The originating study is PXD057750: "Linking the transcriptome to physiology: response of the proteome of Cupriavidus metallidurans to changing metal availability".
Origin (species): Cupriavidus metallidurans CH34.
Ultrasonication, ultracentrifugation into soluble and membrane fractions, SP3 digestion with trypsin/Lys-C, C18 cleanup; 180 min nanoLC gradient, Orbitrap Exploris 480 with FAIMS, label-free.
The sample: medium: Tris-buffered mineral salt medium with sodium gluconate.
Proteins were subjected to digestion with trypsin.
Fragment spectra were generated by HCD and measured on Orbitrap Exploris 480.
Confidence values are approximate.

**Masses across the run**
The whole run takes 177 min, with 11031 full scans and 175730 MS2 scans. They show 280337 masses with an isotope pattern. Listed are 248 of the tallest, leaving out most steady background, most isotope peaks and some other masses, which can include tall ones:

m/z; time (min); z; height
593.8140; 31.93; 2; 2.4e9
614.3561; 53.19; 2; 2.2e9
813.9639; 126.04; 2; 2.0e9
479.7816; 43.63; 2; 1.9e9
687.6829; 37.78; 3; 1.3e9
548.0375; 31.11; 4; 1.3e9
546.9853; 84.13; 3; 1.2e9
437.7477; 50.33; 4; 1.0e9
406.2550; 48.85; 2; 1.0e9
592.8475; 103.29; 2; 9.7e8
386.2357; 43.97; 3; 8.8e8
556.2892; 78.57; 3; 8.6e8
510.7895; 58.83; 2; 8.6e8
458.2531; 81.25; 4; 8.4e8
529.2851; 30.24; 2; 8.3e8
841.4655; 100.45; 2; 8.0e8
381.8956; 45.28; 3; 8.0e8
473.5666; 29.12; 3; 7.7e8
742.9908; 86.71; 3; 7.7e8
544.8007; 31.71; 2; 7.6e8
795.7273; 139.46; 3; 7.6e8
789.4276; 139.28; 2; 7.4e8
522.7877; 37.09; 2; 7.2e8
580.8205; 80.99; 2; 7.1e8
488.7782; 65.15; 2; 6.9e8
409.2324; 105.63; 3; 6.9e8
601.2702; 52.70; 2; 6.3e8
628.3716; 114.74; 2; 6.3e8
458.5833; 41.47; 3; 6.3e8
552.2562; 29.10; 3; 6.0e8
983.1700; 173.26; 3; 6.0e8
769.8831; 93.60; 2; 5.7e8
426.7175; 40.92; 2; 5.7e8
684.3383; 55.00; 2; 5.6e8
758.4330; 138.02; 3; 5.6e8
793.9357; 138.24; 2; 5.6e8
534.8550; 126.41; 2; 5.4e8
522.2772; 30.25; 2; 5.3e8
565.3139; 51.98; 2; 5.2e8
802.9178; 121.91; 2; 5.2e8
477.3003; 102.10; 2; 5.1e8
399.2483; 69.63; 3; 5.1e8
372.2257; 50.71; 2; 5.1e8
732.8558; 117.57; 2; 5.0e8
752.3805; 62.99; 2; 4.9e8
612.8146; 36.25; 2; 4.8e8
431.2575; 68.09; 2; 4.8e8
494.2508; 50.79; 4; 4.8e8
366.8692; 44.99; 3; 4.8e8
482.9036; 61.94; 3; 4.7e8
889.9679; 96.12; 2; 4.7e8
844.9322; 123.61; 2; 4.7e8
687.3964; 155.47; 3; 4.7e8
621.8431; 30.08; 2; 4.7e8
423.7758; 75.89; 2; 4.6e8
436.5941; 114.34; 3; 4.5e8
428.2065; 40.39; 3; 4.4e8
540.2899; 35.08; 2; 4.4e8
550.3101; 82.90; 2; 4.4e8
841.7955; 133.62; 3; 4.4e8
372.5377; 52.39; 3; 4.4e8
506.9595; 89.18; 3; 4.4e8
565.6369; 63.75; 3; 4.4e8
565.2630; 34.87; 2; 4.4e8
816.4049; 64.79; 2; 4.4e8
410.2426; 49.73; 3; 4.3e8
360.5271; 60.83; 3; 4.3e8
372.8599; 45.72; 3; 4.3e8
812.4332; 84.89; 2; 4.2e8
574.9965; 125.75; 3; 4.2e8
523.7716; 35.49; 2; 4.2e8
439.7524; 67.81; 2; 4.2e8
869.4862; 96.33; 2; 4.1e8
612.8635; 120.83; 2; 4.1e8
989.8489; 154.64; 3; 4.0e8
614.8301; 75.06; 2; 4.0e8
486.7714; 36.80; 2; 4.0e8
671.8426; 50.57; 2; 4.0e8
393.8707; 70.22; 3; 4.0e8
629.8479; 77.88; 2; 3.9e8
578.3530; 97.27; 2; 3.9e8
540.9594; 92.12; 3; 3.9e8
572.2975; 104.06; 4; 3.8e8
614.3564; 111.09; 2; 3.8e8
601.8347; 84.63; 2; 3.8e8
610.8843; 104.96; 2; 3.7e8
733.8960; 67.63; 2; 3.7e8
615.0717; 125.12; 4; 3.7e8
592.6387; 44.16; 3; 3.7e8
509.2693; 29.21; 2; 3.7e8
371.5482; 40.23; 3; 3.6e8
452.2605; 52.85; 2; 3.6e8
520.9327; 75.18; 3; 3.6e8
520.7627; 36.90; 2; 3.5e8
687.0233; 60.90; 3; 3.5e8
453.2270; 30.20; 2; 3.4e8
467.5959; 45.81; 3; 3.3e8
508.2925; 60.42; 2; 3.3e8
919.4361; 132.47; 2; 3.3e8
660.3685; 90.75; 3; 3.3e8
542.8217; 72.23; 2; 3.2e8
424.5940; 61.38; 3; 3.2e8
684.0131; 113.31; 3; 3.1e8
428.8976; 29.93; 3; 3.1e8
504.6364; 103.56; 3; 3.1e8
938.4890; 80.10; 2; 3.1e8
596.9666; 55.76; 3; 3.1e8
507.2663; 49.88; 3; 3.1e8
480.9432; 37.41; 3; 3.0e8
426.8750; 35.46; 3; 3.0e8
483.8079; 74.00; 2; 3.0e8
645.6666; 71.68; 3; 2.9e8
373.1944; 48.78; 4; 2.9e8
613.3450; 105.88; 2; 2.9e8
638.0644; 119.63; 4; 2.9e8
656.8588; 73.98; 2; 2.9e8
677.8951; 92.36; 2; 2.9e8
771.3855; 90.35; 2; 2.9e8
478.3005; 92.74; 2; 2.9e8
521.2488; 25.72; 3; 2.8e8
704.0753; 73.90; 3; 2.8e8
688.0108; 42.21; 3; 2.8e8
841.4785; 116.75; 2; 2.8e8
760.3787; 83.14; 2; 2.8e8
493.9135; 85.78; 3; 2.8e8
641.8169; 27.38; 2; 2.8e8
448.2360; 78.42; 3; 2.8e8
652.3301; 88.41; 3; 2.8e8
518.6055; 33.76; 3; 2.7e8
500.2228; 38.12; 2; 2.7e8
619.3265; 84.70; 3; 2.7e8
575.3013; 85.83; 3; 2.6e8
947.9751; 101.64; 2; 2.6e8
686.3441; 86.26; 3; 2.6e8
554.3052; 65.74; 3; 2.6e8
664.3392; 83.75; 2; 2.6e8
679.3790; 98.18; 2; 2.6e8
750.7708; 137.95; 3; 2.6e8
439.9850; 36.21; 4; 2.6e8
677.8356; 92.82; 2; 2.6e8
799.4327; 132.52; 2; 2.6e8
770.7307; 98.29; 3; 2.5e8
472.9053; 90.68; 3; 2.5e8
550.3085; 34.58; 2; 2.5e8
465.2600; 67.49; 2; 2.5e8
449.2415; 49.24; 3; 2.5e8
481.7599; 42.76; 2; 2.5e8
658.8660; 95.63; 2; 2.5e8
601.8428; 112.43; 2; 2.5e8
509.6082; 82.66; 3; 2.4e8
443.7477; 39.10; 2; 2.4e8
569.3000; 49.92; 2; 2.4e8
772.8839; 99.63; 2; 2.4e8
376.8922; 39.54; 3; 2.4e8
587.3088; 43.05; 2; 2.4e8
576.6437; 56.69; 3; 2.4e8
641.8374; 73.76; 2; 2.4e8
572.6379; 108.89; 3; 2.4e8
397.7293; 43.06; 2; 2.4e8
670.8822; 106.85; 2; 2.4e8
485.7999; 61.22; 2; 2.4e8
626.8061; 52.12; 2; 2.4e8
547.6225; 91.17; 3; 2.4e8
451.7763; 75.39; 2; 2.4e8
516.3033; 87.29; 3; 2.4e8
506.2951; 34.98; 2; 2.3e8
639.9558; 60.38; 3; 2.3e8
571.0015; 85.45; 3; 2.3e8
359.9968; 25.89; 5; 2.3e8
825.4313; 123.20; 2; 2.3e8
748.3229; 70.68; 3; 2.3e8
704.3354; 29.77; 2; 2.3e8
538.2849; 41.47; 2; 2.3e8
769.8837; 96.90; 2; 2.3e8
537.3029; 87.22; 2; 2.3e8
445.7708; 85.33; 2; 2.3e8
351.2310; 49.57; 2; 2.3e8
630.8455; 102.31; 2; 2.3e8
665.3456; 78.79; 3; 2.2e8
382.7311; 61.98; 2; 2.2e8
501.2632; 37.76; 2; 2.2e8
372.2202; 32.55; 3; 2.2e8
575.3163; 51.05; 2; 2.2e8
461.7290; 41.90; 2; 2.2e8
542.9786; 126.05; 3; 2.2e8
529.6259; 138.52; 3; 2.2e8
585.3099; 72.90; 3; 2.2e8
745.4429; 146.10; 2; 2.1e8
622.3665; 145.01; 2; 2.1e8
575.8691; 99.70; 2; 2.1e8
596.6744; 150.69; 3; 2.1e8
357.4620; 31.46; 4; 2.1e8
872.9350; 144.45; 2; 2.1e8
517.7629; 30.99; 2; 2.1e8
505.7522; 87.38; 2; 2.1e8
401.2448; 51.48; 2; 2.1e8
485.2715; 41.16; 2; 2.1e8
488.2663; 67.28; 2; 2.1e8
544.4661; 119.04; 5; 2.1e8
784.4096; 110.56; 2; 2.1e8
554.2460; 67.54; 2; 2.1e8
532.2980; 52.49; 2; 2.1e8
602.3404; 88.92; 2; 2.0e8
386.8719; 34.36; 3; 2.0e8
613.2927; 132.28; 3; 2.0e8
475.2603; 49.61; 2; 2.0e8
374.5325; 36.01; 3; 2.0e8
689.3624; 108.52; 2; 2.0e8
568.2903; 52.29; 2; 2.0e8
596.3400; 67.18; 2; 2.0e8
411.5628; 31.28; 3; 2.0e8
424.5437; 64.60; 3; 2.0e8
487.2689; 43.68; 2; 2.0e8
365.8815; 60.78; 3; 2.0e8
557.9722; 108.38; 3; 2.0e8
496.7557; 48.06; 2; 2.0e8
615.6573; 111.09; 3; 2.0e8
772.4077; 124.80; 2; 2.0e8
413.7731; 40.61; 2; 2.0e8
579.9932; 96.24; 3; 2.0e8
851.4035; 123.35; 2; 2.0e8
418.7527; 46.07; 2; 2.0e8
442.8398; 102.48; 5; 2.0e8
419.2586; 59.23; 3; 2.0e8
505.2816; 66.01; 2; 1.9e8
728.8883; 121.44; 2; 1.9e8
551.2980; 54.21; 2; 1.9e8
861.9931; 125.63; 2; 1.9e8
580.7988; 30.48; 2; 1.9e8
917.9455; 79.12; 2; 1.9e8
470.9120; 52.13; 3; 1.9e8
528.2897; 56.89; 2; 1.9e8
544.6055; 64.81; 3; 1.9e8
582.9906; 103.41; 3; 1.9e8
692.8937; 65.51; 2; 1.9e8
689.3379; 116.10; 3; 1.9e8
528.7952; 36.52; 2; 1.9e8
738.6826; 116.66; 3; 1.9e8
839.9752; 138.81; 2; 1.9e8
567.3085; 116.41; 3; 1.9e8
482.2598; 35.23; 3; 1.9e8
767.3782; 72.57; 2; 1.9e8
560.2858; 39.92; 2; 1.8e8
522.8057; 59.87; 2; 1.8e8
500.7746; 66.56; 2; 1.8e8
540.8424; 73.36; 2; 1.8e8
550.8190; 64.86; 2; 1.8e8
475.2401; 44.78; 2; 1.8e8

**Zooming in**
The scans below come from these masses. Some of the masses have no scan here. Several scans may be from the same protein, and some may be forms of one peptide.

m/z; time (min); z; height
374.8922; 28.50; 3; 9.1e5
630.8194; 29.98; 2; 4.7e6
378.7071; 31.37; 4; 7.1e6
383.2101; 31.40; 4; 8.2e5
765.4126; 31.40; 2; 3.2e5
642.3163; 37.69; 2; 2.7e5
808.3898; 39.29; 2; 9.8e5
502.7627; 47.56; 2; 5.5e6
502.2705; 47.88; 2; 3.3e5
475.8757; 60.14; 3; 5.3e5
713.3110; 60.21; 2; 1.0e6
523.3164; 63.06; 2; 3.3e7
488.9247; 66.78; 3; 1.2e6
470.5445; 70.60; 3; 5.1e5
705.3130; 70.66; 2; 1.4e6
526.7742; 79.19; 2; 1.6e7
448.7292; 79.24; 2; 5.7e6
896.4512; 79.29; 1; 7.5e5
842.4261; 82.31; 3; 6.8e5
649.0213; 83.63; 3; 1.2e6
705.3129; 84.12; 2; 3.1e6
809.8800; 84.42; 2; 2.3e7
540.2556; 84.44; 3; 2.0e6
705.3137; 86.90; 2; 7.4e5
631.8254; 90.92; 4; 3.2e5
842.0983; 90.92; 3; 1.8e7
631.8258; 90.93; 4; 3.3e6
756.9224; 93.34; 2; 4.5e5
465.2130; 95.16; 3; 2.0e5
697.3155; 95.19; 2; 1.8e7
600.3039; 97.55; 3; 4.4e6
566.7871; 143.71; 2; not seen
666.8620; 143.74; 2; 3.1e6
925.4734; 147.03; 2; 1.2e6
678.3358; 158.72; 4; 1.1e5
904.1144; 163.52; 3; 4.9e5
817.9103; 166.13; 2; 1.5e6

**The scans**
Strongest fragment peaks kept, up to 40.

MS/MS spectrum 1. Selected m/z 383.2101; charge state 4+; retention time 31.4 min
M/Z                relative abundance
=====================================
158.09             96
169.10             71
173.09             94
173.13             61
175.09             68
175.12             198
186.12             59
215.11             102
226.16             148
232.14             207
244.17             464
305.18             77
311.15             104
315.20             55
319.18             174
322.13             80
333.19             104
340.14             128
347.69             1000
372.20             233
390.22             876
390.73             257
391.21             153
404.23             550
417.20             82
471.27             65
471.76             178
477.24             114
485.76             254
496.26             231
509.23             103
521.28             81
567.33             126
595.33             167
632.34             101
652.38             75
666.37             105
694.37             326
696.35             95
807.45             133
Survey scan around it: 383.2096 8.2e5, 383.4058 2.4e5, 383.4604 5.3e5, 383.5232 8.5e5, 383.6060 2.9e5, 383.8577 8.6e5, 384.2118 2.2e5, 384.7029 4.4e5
Best hit: LRTEHGIYAVGTGR
Probability: 0.99
Source protein: Aminotransferase (tyrB, Q1LPM2)
Explained peaks:
y1 175.12
y2 232.14
y3 333.19
b3^2 186.12
b5^2 319.18
b6 694.37
b6^2 347.69
b7 807.45
b7^2 404.23
b8^2 485.76
b9^2 521.28
y1-NH3 158.09
y2-NH3 215.11
y4-H2O 372.20
y5-H2O 471.27
a6 666.37

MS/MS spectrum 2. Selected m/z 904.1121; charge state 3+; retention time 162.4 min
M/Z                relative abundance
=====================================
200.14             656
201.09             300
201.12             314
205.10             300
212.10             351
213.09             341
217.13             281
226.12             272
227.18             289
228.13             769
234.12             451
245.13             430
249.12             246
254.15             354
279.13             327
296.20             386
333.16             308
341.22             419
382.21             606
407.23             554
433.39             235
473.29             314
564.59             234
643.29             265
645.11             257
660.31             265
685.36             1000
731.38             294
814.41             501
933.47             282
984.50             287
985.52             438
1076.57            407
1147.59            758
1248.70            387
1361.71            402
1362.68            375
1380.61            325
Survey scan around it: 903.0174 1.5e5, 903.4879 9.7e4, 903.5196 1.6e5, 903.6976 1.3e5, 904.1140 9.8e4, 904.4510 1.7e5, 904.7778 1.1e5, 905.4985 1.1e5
Best hit: NLIPFLDM[Oxidation]AYQGFAEGIEPDGAAVR
Probability: 0.90
Source protein: Aminotransferase (tyrB, Q1LPM2)
Explained peaks:
y5 473.29
y7 685.36
y8 814.41
y10 984.50
b2 228.13
b3 341.22
a2 200.14
internal-QGF 333.16

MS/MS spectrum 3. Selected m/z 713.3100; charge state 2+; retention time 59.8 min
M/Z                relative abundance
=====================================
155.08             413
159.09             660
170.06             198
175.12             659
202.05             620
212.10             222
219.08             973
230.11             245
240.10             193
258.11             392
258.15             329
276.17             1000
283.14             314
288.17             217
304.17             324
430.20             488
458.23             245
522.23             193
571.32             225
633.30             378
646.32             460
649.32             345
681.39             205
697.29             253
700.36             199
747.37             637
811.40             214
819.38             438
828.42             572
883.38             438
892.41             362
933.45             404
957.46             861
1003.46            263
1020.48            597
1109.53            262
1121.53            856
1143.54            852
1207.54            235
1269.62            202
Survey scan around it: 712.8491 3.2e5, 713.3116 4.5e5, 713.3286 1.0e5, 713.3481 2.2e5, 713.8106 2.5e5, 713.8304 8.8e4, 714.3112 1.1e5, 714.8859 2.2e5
Best hit: AM[Oxidation]WEQELAEM[Oxidation]R
Probability: 0.90
Source protein: Aminotransferase (tyrB, Q1LPM2)
Explained peaks:
y1 175.12
y4 522.23
y7 892.41
y9 1207.54
b2 219.08
y2-CH4SO 258.15
y4-CH4SO 458.23
y6-CH4SO 700.36
y7-CH4SO 828.42
y8-CH4SO 957.46
y8-H2O 1003.46
y9-CH4SO 1143.54
b2-CH4SO 155.08
imm W 159.09

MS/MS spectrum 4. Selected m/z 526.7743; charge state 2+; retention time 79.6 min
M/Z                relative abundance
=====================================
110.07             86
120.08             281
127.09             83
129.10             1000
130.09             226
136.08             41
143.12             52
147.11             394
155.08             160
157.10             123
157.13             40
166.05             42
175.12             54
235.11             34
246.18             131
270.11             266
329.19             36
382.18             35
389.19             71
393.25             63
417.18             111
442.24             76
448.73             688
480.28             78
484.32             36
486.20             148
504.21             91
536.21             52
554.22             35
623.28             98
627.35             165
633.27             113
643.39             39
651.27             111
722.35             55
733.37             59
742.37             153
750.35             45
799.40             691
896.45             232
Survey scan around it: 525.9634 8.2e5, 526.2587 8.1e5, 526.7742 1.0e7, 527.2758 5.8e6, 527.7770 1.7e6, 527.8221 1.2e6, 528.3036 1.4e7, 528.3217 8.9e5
Best hit: GVPGDFSFVK
Probability: 0.99
Source protein: Aminotransferase (tyrB, Q1LPM2)
Explained peaks:
y1 147.11
y2 246.18
y3 393.25
y4 480.28
y5 627.35
y6 742.37
y7 799.40
y8 896.45
y8^2 448.73
b2 157.10
y1-NH3 130.09
a2 129.10
internal-PG-CO 127.09
internal-PG 155.08
internal-FS 235.11
internal-PGD 270.11
internal-FSF 382.18
internal-PGDF 417.18
internal-PGDFS 504.21
internal-PGDFSF 651.27
imm F 120.08

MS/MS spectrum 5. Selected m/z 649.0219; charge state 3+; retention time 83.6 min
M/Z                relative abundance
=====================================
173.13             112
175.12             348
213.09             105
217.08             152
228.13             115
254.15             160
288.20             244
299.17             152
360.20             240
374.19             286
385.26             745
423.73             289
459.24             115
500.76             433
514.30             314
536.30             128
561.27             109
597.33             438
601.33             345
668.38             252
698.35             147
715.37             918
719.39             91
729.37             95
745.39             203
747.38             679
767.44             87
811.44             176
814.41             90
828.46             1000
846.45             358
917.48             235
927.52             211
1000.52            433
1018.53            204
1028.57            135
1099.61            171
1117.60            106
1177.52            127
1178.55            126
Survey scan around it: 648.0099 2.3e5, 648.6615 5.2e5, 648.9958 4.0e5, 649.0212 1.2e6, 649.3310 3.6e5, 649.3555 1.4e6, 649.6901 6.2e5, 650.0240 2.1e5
Best hit: PPTHGGTVVATVLNSPELR
Probability: 0.99
Source protein: Aminotransferase (tyrB, Q1LPM2)
Explained peaks:
y1 175.12
y2 288.20
y4 514.30
y5 601.33
y6 715.37
y7 828.46
y8 927.52
y9 1028.57
y10 1099.61
b8 747.38
b8^2 374.19
b9 846.45
b9^2 423.73
b10 917.48
b10^2 459.24
b11 1018.53
b12 1117.60
y6-NH3 698.35
y7-NH3 811.44
b8-H2O 729.37
b11-H2O 1000.52
b11-H2O^2 500.76
a8 719.39
internal-LN 228.13

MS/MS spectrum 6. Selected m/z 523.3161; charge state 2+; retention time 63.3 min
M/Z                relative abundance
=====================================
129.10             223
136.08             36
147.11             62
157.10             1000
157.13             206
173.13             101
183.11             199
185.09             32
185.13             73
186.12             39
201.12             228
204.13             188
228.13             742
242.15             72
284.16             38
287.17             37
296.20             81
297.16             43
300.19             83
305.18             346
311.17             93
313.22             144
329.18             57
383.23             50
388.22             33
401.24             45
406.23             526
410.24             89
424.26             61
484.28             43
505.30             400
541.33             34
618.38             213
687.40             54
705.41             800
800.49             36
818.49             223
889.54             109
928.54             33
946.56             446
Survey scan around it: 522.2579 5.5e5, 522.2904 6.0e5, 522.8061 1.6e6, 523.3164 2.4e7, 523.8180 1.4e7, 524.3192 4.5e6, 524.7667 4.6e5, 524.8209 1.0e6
Best hit: VGALSIVTTGK
Probability: 0.99
Source protein: Aminotransferase (tyrB, Q1LPM2)
Explained peaks:
y1 147.11
y2 204.13
y3 305.18
y4 406.23
y5 505.30
y6 618.38
y7 705.41
y8 818.49
y9 889.54
y10 946.56
b2 157.10
b3 228.13
b6 541.33
y2-H2O 186.12
y3-H2O 287.17
y4-H2O 388.22
y7-H2O 687.40
y8-H2O 800.49
y8-NH3^2 401.24
y10-H2O 928.54
b5-H2O 410.24
a2 129.10
internal-AL-CO 157.13
internal-LS-CO 173.13
internal-LS-H2O 183.11
internal-AL 185.13
internal-LS 201.12
internal-GAL 242.15
internal-SIV 300.19
internal-GALS 329.18

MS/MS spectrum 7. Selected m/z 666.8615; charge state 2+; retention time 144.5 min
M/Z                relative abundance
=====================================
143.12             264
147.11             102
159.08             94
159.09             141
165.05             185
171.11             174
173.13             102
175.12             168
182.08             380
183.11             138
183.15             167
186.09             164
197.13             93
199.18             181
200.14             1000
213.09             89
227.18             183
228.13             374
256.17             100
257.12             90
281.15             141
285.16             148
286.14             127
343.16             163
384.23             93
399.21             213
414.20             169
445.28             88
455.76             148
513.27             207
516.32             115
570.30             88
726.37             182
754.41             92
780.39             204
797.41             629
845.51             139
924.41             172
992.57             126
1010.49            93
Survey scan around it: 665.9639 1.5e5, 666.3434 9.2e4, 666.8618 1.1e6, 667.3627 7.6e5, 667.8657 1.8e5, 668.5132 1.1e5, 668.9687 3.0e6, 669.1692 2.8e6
Best hit: NIDAVVNAIAAVY
Probability: 0.99
Source protein: Aminotransferase (tyrB, Q1LPM2)
Explained peaks:
y1 182.08
y2 281.15
b2 228.13
b3 343.16
b4 414.20
b5 513.27
b7 726.37
b8 797.41
b8-NH3 780.39
a2 200.14
internal-AV-CO 143.12
internal-AV 171.11
internal-NA 186.09
internal-AIA 256.17
internal-VNA 285.16
internal-DAV 286.14
internal-AVVN 384.23

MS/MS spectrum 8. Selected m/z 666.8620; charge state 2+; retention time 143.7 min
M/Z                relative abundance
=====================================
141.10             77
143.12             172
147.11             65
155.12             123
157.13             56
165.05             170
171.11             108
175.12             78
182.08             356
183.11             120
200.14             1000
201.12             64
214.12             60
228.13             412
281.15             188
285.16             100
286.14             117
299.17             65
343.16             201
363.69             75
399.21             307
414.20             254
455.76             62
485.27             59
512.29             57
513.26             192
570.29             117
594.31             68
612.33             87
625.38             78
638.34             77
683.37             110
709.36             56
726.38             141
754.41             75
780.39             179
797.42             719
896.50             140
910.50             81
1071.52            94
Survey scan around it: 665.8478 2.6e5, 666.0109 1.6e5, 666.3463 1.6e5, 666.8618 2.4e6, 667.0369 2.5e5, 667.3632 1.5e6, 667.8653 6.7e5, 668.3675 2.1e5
The same precursor as scan 7. Shared peaks include that scan's b2, b3, b4, b5, b7, b8, y1 and y2.
Best hit: NIDAVVNAIAAVY
Probability: 0.99
Source protein: Aminotransferase (tyrB, Q1LPM2)
Explained peaks:
y1 182.08
y2 281.15
b2 228.13
b3 343.16
b4 414.20
b5 513.26
b6 612.33
b7 726.38
b8 797.42
b9 910.50
b8-NH3 780.39
a2 200.14
a5 485.27
internal-AV-CO 143.12
internal-AV 171.11
internal-VN 214.12
internal-VNA 285.16
internal-DAV 286.14
internal-NAI 299.17

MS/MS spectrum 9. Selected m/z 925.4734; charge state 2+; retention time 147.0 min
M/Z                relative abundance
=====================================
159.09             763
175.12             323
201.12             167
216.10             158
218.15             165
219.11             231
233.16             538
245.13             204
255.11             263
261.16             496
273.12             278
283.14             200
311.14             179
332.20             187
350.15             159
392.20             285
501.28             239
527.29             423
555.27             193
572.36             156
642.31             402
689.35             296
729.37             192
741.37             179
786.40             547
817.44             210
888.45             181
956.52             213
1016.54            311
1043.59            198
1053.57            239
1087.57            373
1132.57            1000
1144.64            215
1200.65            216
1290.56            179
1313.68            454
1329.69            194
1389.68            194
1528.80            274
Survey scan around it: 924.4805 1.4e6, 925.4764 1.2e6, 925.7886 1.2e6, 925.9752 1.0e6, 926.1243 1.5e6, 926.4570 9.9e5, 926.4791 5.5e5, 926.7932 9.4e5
Best hit: LFAESGLPFFVSSSFSK
Probability: 0.99
Source protein: Aminotransferase (tyrB, Q1LPM2)
Explained peaks:
y5 555.27
y6 642.31
y7 741.37
y8 888.45
y10 1132.57
y13 1389.68
b2 261.16
b3 332.20
y15-H2O^2 786.40
a2 233.16
internal-PFF 392.20

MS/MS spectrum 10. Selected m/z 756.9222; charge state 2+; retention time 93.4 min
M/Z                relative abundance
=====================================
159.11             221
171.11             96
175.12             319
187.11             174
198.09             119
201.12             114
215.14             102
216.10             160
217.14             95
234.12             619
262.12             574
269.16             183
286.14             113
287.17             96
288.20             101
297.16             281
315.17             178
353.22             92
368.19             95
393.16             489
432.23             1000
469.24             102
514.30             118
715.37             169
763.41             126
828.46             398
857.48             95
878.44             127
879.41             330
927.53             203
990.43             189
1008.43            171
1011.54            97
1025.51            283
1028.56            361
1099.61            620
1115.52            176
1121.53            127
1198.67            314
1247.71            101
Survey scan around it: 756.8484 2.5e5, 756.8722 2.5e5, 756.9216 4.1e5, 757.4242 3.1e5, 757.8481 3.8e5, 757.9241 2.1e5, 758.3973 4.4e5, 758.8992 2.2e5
Against scan 5, the neutral mass is about 432.21 Da lighter. Shared peaks include that scan's y1, y2, y4, y6, y7, y8 and y10. Moved by the same mass: that scan's b8 to 315.17 (b4 here).
Best hit: GGTVVATVLNSPELR
Probability: 0.99
Source protein: Aminotransferase (tyrB, Q1LPM2)
Explained peaks:
y1 175.12
y2 288.20
y4 514.30
y6 715.37
y7 828.46
y8 927.53
y10 1099.61
b3 216.10
b4 315.17
y9-NH3 1011.54
b3-H2O 198.09
b4-H2O 297.16
a4 287.17

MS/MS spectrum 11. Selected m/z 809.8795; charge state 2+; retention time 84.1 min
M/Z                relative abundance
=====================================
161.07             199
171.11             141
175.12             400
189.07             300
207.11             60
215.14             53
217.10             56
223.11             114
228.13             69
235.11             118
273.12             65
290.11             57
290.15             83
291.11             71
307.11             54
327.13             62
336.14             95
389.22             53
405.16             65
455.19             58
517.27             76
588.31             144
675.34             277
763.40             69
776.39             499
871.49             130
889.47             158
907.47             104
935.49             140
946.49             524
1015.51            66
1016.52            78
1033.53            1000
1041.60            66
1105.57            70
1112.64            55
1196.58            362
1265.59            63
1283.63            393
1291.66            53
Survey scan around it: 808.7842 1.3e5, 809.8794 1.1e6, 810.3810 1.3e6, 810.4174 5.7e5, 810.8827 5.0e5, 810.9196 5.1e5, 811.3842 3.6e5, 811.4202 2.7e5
Best hit: GMFSYSGLTSAQVDR
Probability: 0.99
Source protein: Aminotransferase (tyrB, Q1LPM2)
Explained peaks:
y1 175.12
y2 290.15
y3 389.22
y4 517.27
y5 588.31
y6 675.34
y7 776.39
y8 889.47
y9 946.49
y10 1033.53
y11 1196.58
y12 1283.63
b2 189.07
b3 336.14
y2-NH3 273.12
y10-H2O 1015.51
b4-H2O 405.16
a2 161.07
internal-GL 171.11
internal-FS-CO 207.11
internal-LT 215.14
internal-FS-H2O 217.10
internal-QV 228.13
internal-FS 235.11
y10-H2O 13C 1016.52

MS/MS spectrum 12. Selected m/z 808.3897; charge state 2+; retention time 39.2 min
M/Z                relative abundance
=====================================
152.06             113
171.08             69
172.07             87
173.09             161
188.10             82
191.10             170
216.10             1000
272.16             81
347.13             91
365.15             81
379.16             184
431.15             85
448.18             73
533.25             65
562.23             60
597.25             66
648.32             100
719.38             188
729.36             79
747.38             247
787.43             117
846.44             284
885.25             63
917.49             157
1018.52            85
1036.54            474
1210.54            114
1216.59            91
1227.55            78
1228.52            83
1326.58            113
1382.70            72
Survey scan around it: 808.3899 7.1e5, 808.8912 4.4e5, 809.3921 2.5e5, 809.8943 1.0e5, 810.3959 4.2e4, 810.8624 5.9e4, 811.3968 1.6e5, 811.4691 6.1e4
Best hit: TNYSNPPTHGGTVVAT
Probability: 0.90
Source protein: Aminotransferase (tyrB, Q1LPM2)
Explained peaks:
y2 191.10
y11 1036.54
b2 216.10
b3 379.16
y2-H2O 173.09
y3-H2O 272.16
y11-H2O 1018.52
b4-H2O 448.18
b5-H2O 562.23
a2 188.10
internal-NYS-H2O 347.13
internal-NYS 365.15

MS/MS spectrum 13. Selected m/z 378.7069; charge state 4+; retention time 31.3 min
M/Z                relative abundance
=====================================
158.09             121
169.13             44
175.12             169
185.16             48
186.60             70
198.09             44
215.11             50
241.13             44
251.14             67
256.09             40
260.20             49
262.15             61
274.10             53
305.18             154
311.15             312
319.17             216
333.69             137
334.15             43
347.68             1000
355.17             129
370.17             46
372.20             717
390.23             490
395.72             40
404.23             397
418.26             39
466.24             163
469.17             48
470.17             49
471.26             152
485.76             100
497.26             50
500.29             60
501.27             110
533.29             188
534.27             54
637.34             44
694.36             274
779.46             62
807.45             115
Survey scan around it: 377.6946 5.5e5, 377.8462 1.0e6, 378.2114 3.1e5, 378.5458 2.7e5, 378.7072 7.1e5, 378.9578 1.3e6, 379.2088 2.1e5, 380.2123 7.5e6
Compared with scan 1, this peptide measures about 18.01 Da lighter. Recurring here: scan 1's b5^2, b6, b6^2, b7, b7^2, b8^2 and y1.
Best hit: LRTEHGIYAVGT[Dehydrated]GR
Probability: 0.85
Source protein: Aminotransferase (tyrB, Q1LPM2)
Explained peaks:
y1 175.12
y3^2 158.09
y4 372.20
y4^2 186.60
y5 471.26
b4 500.29
b5 637.34
b5^2 319.17
b6 694.36
b6^2 347.68
b7 807.45
b7^2 404.23
b8^2 485.76
y2-NH3 215.11
y4-NH3 355.17
internal-GT[Dehydrated]G 198.09

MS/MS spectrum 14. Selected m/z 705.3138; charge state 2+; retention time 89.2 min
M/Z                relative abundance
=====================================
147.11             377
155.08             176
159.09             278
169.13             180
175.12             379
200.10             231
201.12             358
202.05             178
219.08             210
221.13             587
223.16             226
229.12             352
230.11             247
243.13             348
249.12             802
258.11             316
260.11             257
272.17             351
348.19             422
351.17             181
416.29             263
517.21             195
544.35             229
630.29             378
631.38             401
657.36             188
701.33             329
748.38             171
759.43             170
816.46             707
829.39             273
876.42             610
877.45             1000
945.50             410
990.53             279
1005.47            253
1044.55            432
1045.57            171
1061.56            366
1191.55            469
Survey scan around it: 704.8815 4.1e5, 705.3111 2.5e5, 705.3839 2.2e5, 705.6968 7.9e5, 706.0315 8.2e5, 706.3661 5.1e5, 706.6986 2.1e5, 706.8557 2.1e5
Relative to scan 3, the neutral mass is about 15.99 Da lighter. The peaks in common include scan 3's b2 and y1. Moved by the same mass: that scan's y7 to 876.42, y9 to 1191.55.
Best hit: AM[Oxidation]WEQELAEMR
Probability: 0.99
Source protein: Aminotransferase (tyrB, Q1LPM2)
Explained peaks:
y1 175.12
y7 876.42
y8 1005.47
y9 1191.55
b2 219.08
b2-CH4SO 155.08
imm W 159.09
Likely co-fragmented peptide: MQEQLAQIEVEGQSGAGLVK (3+, m/z 705.70): y1 147.11, b2 260.11, y4 416.29, b4 517.21, y6 544.35, b5 630.29, b6 701.33, y9 816.46, b7 829.39, y10 945.50

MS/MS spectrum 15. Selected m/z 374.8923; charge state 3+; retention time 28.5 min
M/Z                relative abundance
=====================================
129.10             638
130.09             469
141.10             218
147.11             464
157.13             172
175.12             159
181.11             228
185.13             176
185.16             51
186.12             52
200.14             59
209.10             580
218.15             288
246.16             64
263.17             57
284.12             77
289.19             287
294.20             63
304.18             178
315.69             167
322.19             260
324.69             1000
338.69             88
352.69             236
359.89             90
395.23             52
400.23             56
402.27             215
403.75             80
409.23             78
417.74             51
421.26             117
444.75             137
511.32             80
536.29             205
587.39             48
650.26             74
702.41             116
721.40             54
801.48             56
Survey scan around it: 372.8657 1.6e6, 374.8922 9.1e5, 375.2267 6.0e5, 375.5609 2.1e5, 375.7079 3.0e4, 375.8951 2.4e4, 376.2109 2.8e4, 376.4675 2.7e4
Best hit: HALVDK[Carbamidomethyl]LAAK
Probability: 0.90
Source protein: Aminotransferase (tyrB, Q1LPM2)
Explained peaks:
y1 147.11
y2 218.15
y3 289.19
y4 402.27
y5 587.39
y5^2 294.20
y6 702.41
y7 801.48
b2 209.10
b3 322.19
b4 421.26
b5 536.29
b6 721.40
b7^2 417.74
y1-H2O 129.10
y1-NH3 130.09
y2-H2O 200.14
b3-H2O 304.18
b6-NH3^2 352.69
b7-NH3^2 409.23
b8-NH3^2 444.75
a2 181.11
internal-AL-CO 157.13
internal-AL 185.13

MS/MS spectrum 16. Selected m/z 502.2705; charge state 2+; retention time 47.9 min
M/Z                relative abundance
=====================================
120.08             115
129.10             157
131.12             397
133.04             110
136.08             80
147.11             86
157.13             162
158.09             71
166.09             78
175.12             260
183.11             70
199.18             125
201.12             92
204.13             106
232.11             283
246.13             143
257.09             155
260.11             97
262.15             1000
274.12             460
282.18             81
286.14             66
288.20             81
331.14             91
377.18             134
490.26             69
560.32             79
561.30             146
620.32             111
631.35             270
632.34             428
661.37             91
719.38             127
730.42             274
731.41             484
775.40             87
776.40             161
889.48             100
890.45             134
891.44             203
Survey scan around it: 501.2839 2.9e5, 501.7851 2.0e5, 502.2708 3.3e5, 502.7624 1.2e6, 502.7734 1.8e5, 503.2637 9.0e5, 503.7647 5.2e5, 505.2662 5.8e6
Best hit: IC[Carbamidomethyl]VAALNSR
Probability: 0.99
Source protein: Aminotransferase (tyrB, Q1LPM2)
Explained peaks:
y1 175.12
y2 262.15
y5 560.32
y6 631.35
y7 730.42
y8 890.45
b2 274.12
y1-NH3 158.09
a2 246.13
internal-C[Carbamidomethyl]VA 331.14
imm C(cam) 133.04

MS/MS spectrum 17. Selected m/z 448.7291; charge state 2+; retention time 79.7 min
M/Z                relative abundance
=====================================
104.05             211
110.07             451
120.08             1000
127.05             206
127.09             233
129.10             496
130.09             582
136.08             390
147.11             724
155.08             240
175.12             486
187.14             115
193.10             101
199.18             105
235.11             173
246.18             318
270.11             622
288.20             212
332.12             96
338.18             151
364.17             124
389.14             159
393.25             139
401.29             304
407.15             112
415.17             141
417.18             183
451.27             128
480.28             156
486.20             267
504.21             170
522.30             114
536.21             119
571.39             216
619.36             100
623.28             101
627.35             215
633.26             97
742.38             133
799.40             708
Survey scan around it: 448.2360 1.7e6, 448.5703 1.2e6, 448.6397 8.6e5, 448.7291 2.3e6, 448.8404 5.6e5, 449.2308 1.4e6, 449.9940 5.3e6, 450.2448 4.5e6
Relative to scan 4, this peptide measures about 156.09 Da lighter. Recurring here: scan 4's y1, y2, y3, y4, y5, y6 and y7.
Best hit: PGDFSFVK
Probability: 0.99
Source protein: Aminotransferase (tyrB, Q1LPM2)
Explained peaks:
y1 147.11
y2 246.18
y3 393.25
y4 480.28
y5 627.35
y6 742.38
y7 799.40
b2 155.08
b3 270.11
b4 417.18
b5 504.21
y1-H2O 129.10
y1-NH3 130.09
b5-H2O 486.20
b6-H2O 633.26
a2 127.09
internal-FS 235.11
internal-GDFS 407.15
imm F 120.08

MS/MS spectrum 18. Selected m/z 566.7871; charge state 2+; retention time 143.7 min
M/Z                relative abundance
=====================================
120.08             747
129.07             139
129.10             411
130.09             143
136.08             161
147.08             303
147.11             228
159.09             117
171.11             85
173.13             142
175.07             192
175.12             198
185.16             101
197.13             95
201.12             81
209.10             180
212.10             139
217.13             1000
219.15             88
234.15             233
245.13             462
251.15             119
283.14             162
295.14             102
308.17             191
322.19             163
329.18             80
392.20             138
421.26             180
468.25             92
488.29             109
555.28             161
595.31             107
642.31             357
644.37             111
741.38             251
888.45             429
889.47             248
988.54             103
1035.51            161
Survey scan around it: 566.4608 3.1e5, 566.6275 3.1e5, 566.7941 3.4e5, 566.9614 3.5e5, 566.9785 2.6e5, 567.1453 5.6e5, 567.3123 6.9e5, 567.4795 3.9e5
Against scan 9, the neutral mass is about 717.37 Da lighter. Shared peaks include scan 9's y5, y6, y7 and y8.
Best hit: PFFVSSSFSK
Probability: 0.99
Source protein: Aminotransferase (tyrB, Q1LPM2)
Explained peaks:
y1 147.11
y2 234.15
y4 468.25
y5 555.28
y6 642.31
y7 741.38
y8 888.45
y9 1035.51
b2 245.13
b3 392.20
y1-H2O 129.10
y1-NH3 130.09
a2 217.13
internal-SS-CO 147.08
internal-SS 175.07
imm F 120.08

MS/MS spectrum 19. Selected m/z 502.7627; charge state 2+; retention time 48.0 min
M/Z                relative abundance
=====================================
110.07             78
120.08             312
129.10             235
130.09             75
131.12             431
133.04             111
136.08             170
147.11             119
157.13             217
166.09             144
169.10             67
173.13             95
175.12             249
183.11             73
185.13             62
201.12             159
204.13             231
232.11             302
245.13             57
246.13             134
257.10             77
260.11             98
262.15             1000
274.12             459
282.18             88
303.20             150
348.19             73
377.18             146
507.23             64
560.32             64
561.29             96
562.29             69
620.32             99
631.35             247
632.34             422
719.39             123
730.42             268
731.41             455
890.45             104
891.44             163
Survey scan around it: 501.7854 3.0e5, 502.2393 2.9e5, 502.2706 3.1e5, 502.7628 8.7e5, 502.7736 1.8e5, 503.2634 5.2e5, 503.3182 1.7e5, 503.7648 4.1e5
Compared with scan 16, the neutral mass is about 0.98 Da heavier. Shared peaks include that scan's b2, y1 and y2. Moved by the same mass: scan 16's y5 to 561.29, y6 to 632.34, y7 to 731.41, y8 to 891.44.
Best hit: IC[Carbamidomethyl]VAALN[Deamidated]SR
Probability: 0.99
Source protein: Aminotransferase (tyrB, Q1LPM2)
Explained peaks:
y1 175.12
y2 262.15
y3 377.18
y5 561.29
y6 632.34
y7 731.41
y8 891.44
b2 274.12
y2-NH3 245.13
a2 246.13
internal-AL-CO 157.13
internal-AL 185.13
internal-C[Carbamidomethyl]V-CO 232.11
internal-C[Carbamidomethyl]V 260.11
imm C(cam) 133.04

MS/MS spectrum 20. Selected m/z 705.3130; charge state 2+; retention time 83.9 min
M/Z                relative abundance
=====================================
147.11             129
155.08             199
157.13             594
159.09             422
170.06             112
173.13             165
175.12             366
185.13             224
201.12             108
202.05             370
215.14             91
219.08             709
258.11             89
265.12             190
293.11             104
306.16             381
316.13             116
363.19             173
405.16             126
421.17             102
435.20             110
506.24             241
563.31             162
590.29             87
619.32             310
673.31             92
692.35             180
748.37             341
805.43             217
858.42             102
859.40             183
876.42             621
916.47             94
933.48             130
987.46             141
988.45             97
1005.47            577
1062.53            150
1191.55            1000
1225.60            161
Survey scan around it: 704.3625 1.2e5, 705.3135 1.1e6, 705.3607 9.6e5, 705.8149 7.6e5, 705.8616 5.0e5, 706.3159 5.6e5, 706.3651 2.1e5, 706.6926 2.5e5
Same precursor as scan 14, but 5 min earlier. Shared peaks include scan 14's b2, y1, y7, y8 and y9.
Best hit: AM[Oxidation]WEQELAEMR
Probability: 0.99
Source protein: Aminotransferase (tyrB, Q1LPM2)
Explained peaks:
y1 175.12
y2 306.16
y3 435.20
y4 506.24
y5 619.32
y6 748.37
y7 876.42
y8 1005.47
y9 1191.55
b2 219.08
b3 405.16
y7-NH3 859.40
y8-H2O 987.46
y8-NH3 988.45
b2-CH4SO 155.08
p-CH4SO^2 673.31
internal-EQ 258.11
internal-WE 316.13
imm W 159.09
Likely co-fragmented peptide: AIYEQLESITDK (2+, m/z 705.36): y1 147.11, b2 185.13, y3 363.19, y5 563.31, y6 692.35, y7 805.43, y8 933.48, y9 1062.53, y10 1225.60

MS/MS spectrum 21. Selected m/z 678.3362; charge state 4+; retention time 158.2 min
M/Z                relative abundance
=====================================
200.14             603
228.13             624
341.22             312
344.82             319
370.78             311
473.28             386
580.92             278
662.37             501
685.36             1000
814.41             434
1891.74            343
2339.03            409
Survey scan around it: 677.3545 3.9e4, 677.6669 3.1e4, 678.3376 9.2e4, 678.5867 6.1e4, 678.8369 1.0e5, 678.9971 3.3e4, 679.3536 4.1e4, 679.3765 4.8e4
The same neutral mass as scan 2, at another charge, but 4 min earlier. Recurring here: that scan's b2, b3, y5, y7 and y8.
Best hit: NLIPFLDM[Oxidation]AYQGFAEGIEPDGAAVR
Probability: 0.60
Source protein: Aminotransferase (tyrB, Q1LPM2), if the peptide is right
Explained peaks:
y5 473.28
y7 685.36
y8 814.41
b2 228.13
b3 341.22
a2 200.14

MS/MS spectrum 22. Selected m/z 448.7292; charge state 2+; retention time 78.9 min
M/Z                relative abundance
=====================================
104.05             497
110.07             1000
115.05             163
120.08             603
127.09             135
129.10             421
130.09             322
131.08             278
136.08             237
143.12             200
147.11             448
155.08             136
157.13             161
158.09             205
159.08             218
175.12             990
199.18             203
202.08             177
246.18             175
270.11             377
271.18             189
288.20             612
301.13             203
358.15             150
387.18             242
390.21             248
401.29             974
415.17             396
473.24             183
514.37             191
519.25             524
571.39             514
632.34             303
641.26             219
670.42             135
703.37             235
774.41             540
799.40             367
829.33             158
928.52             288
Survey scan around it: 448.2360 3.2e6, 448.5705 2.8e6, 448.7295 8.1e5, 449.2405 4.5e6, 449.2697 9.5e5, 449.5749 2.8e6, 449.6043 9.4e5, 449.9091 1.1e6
The same precursor as scan 17. The peaks in common include scan 17's b2, b3, y1, y2 and y7.
Best hit: PGDFSFVK
Probability: 0.99
Source protein: Aminotransferase (tyrB, Q1LPM2)
Explained peaks:
y1 147.11
y2 246.18
y7 799.40
b2 155.08
b3 270.11
y1-H2O 129.10
y1-NH3 130.09
a2 127.09
imm F 120.08

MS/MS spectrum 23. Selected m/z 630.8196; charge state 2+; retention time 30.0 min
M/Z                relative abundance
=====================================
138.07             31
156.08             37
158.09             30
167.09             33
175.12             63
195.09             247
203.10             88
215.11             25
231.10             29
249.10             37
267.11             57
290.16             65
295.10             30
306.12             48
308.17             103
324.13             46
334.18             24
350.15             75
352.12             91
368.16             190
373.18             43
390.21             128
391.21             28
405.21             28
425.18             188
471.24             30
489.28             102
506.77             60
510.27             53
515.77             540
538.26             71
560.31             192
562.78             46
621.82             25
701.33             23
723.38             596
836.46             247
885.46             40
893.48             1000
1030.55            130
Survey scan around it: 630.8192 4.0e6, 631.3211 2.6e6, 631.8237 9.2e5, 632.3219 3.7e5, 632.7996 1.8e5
Against scan 1, this peptide measures about 269.19 Da lighter. Recurring here: scan 1's y1. Moved by the same mass: scan 1's b6 to 425.18 (b4 here), b7 to 538.26 (b5 here).
Best hit: TEHGIYAVGTGR
Probability: 0.99
Source protein: Aminotransferase (tyrB, Q1LPM2)
Explained peaks:
y1 175.12
y4 390.21
y5 489.28
y6 560.31
y7 723.38
y8 836.46
y9 893.48
y10 1030.55
y10^2 515.77
b2 231.10
b3 368.16
b4 425.18
b5 538.26
b6 701.33
y1-NH3 158.09
y2-NH3 215.11
y4-NH3 373.18
y10-H2O^2 506.77
b3-H2O 350.15
a2 203.10
a5 510.27
p-H2O^2 621.82
internal-HG-CO 167.09
internal-HG 195.09
internal-EH-H2O 249.10
internal-EH 267.11
internal-EHG-H2O 306.12
internal-HGI 308.17
internal-EHG 324.13
internal-GIY 334.18
internal-GIYA 405.21
internal-HGIY 471.24

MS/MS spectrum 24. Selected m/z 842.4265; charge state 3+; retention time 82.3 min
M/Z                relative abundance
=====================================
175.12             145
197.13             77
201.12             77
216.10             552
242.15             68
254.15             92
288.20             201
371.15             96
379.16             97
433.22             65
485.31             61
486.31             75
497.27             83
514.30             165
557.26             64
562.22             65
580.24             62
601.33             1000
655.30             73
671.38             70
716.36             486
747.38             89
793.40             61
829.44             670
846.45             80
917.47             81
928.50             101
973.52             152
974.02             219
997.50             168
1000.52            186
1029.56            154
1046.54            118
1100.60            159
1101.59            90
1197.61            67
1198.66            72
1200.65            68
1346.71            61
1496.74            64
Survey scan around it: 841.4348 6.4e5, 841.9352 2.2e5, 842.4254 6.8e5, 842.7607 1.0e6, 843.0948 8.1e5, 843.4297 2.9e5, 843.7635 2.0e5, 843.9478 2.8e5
Relative to scan 5, this peptide measures about 580.21 Da heavier. Shared peaks include that scan's y1, y2, y4 and y5.
Best hit: TNYSNPPTHGGTVVATVLN[Deamidated]SPELR
Probability: 0.99
Source protein: Aminotransferase (tyrB, Q1LPM2)
Explained peaks:
y1 175.12
y2 288.20
y4 514.30
y5 601.33
y6 716.36
y7 829.44
y8 928.50
y9 1029.56
y10 1100.60
y19^2 973.52
b2 216.10
b3 379.16
b5 580.24
y4-NH3 497.27
b5-H2O 562.22
b13-NH3^2 655.30
internal-TV 201.12
internal-PPTH 433.22
y19^2 13C 974.02

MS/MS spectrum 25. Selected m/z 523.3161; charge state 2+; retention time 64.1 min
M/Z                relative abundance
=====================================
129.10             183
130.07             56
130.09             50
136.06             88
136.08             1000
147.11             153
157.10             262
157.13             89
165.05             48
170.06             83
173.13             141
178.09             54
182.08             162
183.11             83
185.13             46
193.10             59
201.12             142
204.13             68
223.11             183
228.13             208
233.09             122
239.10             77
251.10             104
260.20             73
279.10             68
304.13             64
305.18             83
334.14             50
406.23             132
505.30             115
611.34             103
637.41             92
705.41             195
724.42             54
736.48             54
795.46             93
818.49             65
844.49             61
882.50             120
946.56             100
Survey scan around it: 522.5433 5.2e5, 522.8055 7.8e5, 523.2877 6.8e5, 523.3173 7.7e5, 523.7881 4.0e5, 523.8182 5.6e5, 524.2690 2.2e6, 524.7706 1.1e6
The same precursor as scan 6. Shared peaks include that scan's y1, y2, y3, y4, y5, y7, y8 and y10.
Best hit: VGALSIVTTGK
Probability: 0.99
Source protein: Aminotransferase (tyrB, Q1LPM2)
Explained peaks:
y1 147.11
y2 204.13
y3 305.18
y4 406.23
y5 505.30
y7 705.41
y8 818.49
y10 946.56
b2 157.10
b3 228.13
y1-NH3 130.09
a2 129.10

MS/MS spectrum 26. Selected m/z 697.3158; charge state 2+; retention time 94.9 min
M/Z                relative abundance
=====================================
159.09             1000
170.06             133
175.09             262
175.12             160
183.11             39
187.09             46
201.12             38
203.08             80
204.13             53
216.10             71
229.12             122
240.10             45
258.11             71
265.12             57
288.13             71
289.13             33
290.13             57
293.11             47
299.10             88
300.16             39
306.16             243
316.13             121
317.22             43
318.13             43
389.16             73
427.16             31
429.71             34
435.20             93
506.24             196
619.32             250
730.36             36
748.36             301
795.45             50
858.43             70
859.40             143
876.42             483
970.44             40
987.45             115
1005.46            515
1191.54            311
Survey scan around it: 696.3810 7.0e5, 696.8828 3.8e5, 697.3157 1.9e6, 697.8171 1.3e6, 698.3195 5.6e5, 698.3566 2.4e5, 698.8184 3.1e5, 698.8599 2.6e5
Against scan 20, the neutral mass is about 15.99 Da lighter. The peaks in common include that scan's y2, y3, y4, y5, y6, y7, y8 and y9. Shifted by that mass: that scan's b2 to 203.08, b3 to 389.16.
Best hit: AMWEQELAEMR
Probability: 0.99
Source protein: Aminotransferase (tyrB, Q1LPM2)
Explained peaks:
y1 175.12
y2 306.16
y3 435.20
y4 506.24
y5 619.32
y6 748.36
y7 876.42
y8 1005.46
y9 1191.54
b2 203.08
b3 389.16
y2-NH3 289.13
y6-H2O 730.36
y7-NH3 859.40
y7-H2O^2 429.71
y8-H2O 987.45
a2 175.09
internal-EQ-H2O 240.10
internal-EQ 258.11
internal-WE-CO 288.13
internal-MW-CO 290.13
internal-WE 316.13
internal-MW 318.13
imm W 159.09

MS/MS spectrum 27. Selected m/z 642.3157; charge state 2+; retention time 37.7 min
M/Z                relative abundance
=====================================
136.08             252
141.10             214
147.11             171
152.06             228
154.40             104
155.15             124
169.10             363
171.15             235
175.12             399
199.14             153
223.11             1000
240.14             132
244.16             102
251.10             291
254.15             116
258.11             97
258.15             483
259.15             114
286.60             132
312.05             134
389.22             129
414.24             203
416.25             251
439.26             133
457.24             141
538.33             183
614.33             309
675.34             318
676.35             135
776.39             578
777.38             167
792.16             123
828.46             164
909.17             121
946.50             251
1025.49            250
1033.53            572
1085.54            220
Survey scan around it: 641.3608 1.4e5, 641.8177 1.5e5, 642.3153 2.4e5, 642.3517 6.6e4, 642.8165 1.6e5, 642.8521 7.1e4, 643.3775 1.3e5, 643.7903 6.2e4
Relative to scan 11, this peptide measures about 335.13 Da lighter. The peaks in common include scan 11's y1, y3, y6, y7, y9 and y10.
Best hit: SYSGLTSAQVDR
Probability: 0.99
Source protein: Aminotransferase (tyrB, Q1LPM2)
Explained peaks:
y1 175.12
y3 389.22
y6 675.34
y7 776.39
y9 946.50
y10 1033.53
b2 251.10
a2 223.11
internal-SGL-H2O 240.14
internal-SGL 258.15
imm Y 136.08

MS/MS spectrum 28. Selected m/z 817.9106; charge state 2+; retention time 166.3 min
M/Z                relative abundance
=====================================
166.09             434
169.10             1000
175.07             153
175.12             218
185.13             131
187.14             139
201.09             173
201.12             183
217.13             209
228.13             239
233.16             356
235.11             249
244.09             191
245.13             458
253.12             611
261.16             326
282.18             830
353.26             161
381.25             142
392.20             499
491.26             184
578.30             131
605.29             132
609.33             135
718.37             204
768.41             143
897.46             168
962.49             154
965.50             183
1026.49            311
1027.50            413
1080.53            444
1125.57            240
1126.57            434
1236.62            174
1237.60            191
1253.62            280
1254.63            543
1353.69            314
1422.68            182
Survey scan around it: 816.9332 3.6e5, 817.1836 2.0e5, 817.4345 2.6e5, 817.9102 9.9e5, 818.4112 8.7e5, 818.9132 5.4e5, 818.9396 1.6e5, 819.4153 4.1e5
Best hit: LFAESGLPFFVSSSF
Probability: 0.90
Source protein: Aminotransferase (tyrB, Q1LPM2)
Explained peaks:
y1 166.09
y2 253.12
b2 261.16
b6 605.29
b7 718.37
b9 962.49
y2-H2O 235.11
a2 233.16
internal-PFF 392.20
internal-PFFV 491.26
internal-PFFVS 578.30

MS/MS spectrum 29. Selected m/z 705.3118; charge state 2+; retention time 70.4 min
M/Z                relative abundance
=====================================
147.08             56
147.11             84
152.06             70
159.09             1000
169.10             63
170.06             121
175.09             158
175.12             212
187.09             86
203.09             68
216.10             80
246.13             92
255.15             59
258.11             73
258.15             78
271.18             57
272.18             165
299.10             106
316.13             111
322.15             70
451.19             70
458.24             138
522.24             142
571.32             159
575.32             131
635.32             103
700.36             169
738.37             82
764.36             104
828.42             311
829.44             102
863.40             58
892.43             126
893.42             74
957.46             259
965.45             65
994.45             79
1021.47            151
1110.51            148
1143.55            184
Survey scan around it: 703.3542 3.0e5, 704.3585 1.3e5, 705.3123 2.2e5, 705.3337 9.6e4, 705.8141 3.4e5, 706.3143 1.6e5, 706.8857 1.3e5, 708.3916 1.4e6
Against scan 3, this peptide measures about 16.00 Da lighter. Recurring here: that scan's y1, y4 and y7. Shifted by that mass: that scan's b2 to 203.09.
Best hit: AMWEQELAEM[Oxidation]R
Probability: 0.99
Source protein: Aminotransferase (tyrB, Q1LPM2)
Explained peaks:
y1 175.12
y2 322.15
y3 451.19
y4 522.24
y5 635.32
y6 764.36
y7 892.43
y8 1021.47
b2 203.09
y4-CH4SO 458.24
y5-CH4SO 571.32
y6-CH4SO 700.36
y7-CH4SO 828.42
y9-CH4SO 1143.55
a2 175.09
internal-EQ 258.11
internal-WE 316.13
imm W 159.09

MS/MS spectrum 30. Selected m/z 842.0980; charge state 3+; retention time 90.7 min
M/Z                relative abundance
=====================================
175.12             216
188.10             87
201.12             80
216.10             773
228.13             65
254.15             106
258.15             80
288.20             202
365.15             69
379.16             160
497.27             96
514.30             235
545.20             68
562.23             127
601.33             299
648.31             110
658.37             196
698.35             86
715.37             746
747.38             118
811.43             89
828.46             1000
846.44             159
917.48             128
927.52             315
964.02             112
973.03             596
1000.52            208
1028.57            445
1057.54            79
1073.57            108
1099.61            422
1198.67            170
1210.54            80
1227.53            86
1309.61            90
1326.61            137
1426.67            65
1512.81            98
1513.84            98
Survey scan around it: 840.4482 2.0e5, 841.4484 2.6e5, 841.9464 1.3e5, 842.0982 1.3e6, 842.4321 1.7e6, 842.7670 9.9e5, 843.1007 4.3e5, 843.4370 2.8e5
Relative to scan 24, this peptide measures about 0.99 Da lighter. The peaks in common include that scan's b2, b3, y1, y2, y4 and y5. Moved by the same mass: scan 24's y6 to 715.37, y7 to 828.46, y8 to 927.52, y9 to 1028.57, y10 to 1099.61.
Best hit: TNYSNPPTHGGTVVATVLNSPELR
Probability: 0.99
Source protein: Aminotransferase (tyrB, Q1LPM2)
Explained peaks:
y1 175.12
y2 288.20
y4 514.30
y5 601.33
y6 715.37
y7 828.46
y8 927.52
y9 1028.57
y10 1099.61
y11 1198.67
y19^2 973.03
y21^2 1073.57
b2 216.10
b3 379.16
b12 1227.53
b13 1326.61
y4-NH3 497.27
y6-NH3 698.35
y7-NH3 811.43
y19-H2O^2 964.02
b5-H2O 562.23
a2 188.10
internal-TV 201.12
internal-LN 228.13
internal-GTV 258.15
internal-NYS 365.15

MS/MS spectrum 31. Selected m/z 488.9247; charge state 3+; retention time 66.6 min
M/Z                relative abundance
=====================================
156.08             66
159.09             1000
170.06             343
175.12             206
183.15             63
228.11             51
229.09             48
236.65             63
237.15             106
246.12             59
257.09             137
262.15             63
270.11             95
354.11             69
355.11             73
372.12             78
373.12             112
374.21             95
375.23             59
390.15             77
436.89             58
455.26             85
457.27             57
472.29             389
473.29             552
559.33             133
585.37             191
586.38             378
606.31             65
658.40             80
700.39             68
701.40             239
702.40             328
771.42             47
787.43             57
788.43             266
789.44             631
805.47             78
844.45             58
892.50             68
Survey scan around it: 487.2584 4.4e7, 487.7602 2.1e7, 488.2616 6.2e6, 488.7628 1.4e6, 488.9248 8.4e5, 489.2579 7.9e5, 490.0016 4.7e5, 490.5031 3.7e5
Best hit: GVPGDFSFVK[Carbamidomethyl]AQR
Probability: 0.40
Source protein: Aminotransferase (tyrB, Q1LPM2), if the peptide is right
Explained peaks:
y1 175.12
y3 374.21
y4 559.33
y5 658.40
y6 805.47
y7 892.50
y10^2 606.31
y11^3 436.89
y6-NH3 788.43

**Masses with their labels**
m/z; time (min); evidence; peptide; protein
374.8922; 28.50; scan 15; HALVDK[Carbamidomethyl]LAAK; tyrB
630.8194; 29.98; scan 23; TEHGIYAVGTGR; tyrB
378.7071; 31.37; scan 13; LRTEHGIYAVGT[Dehydrated]GR; tyrB
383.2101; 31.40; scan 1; LRTEHGIYAVGTGR; tyrB
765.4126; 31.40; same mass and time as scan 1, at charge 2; LRTEHGIYAVGTGR; tyrB
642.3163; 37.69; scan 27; SYSGLTSAQVDR; tyrB
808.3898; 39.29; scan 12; TNYSNPPTHGGTVVAT; tyrB
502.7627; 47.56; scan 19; IC[Carbamidomethyl]VAALN[Deamidated]SR; tyrB
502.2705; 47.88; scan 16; IC[Carbamidomethyl]VAALNSR; tyrB
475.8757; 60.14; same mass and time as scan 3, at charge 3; AM[Oxidation]WEQELAEM[Oxidation]R; tyrB
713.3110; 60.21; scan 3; AM[Oxidation]WEQELAEM[Oxidation]R; tyrB
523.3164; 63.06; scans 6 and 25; VGALSIVTTGK; tyrB
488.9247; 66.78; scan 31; GVPGDFSFVK[Carbamidomethyl]AQR (only a guess); tyrB, if the peptide is right
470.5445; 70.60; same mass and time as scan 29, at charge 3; AMWEQELAEM[Oxidation]R; tyrB
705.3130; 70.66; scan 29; AMWEQELAEM[Oxidation]R; tyrB
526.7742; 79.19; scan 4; GVPGDFSFVK; tyrB
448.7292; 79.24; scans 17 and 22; PGDFSFVK; tyrB
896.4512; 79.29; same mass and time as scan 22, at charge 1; PGDFSFVK; tyrB
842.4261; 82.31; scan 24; TNYSNPPTHGGTVVATVLN[Deamidated]SPELR; tyrB
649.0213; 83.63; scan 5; PPTHGGTVVATVLNSPELR; tyrB
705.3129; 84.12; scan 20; AM[Oxidation]WEQELAEMR; tyrB
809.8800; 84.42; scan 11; GMFSYSGLTSAQVDR; tyrB
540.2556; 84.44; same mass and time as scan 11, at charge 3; GMFSYSGLTSAQVDR; tyrB
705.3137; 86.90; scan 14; AM[Oxidation]WEQELAEMR; tyrB
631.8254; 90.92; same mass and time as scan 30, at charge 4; TNYSNPPTHGGTVVATVLNSPELR; tyrB
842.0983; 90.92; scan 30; TNYSNPPTHGGTVVATVLNSPELR; tyrB
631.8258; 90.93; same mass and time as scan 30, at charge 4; TNYSNPPTHGGTVVATVLNSPELR; tyrB
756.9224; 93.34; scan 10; GGTVVATVLNSPELR; tyrB
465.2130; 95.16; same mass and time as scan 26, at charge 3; AMWEQELAEMR; tyrB
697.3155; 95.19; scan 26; AMWEQELAEMR; tyrB
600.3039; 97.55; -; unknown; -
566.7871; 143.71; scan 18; PFFVSSSFSK; tyrB
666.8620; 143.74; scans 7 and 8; NIDAVVNAIAAVY; tyrB
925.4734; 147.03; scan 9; LFAESGLPFFVSSSFSK; tyrB
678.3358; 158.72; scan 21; NLIPFLDM[Oxidation]AYQGFAEGIEPDGAAVR (uncertain); tyrB, if the peptide is right
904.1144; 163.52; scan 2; NLIPFLDM[Oxidation]AYQGFAEGIEPDGAAVR; tyrB
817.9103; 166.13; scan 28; LFAESGLPFFVSSSF; tyrB

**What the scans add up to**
- Scans 1, 2, 3, 4, 5, 6, 7, 8, 9, 10, 11, 12, 13, 14, 15, 16, 17, 18, 19, 20, 22, 23, 24, 25, 26, 27, 28, 29 and 30: 19 peptides of Aminotransferase (tyrB, Q1LPM2). These scans cover residues 207-248, 257-267, 283-317, 325-344 and 348-398 of its 398 residues. Scans 21 and 31 may belong here too.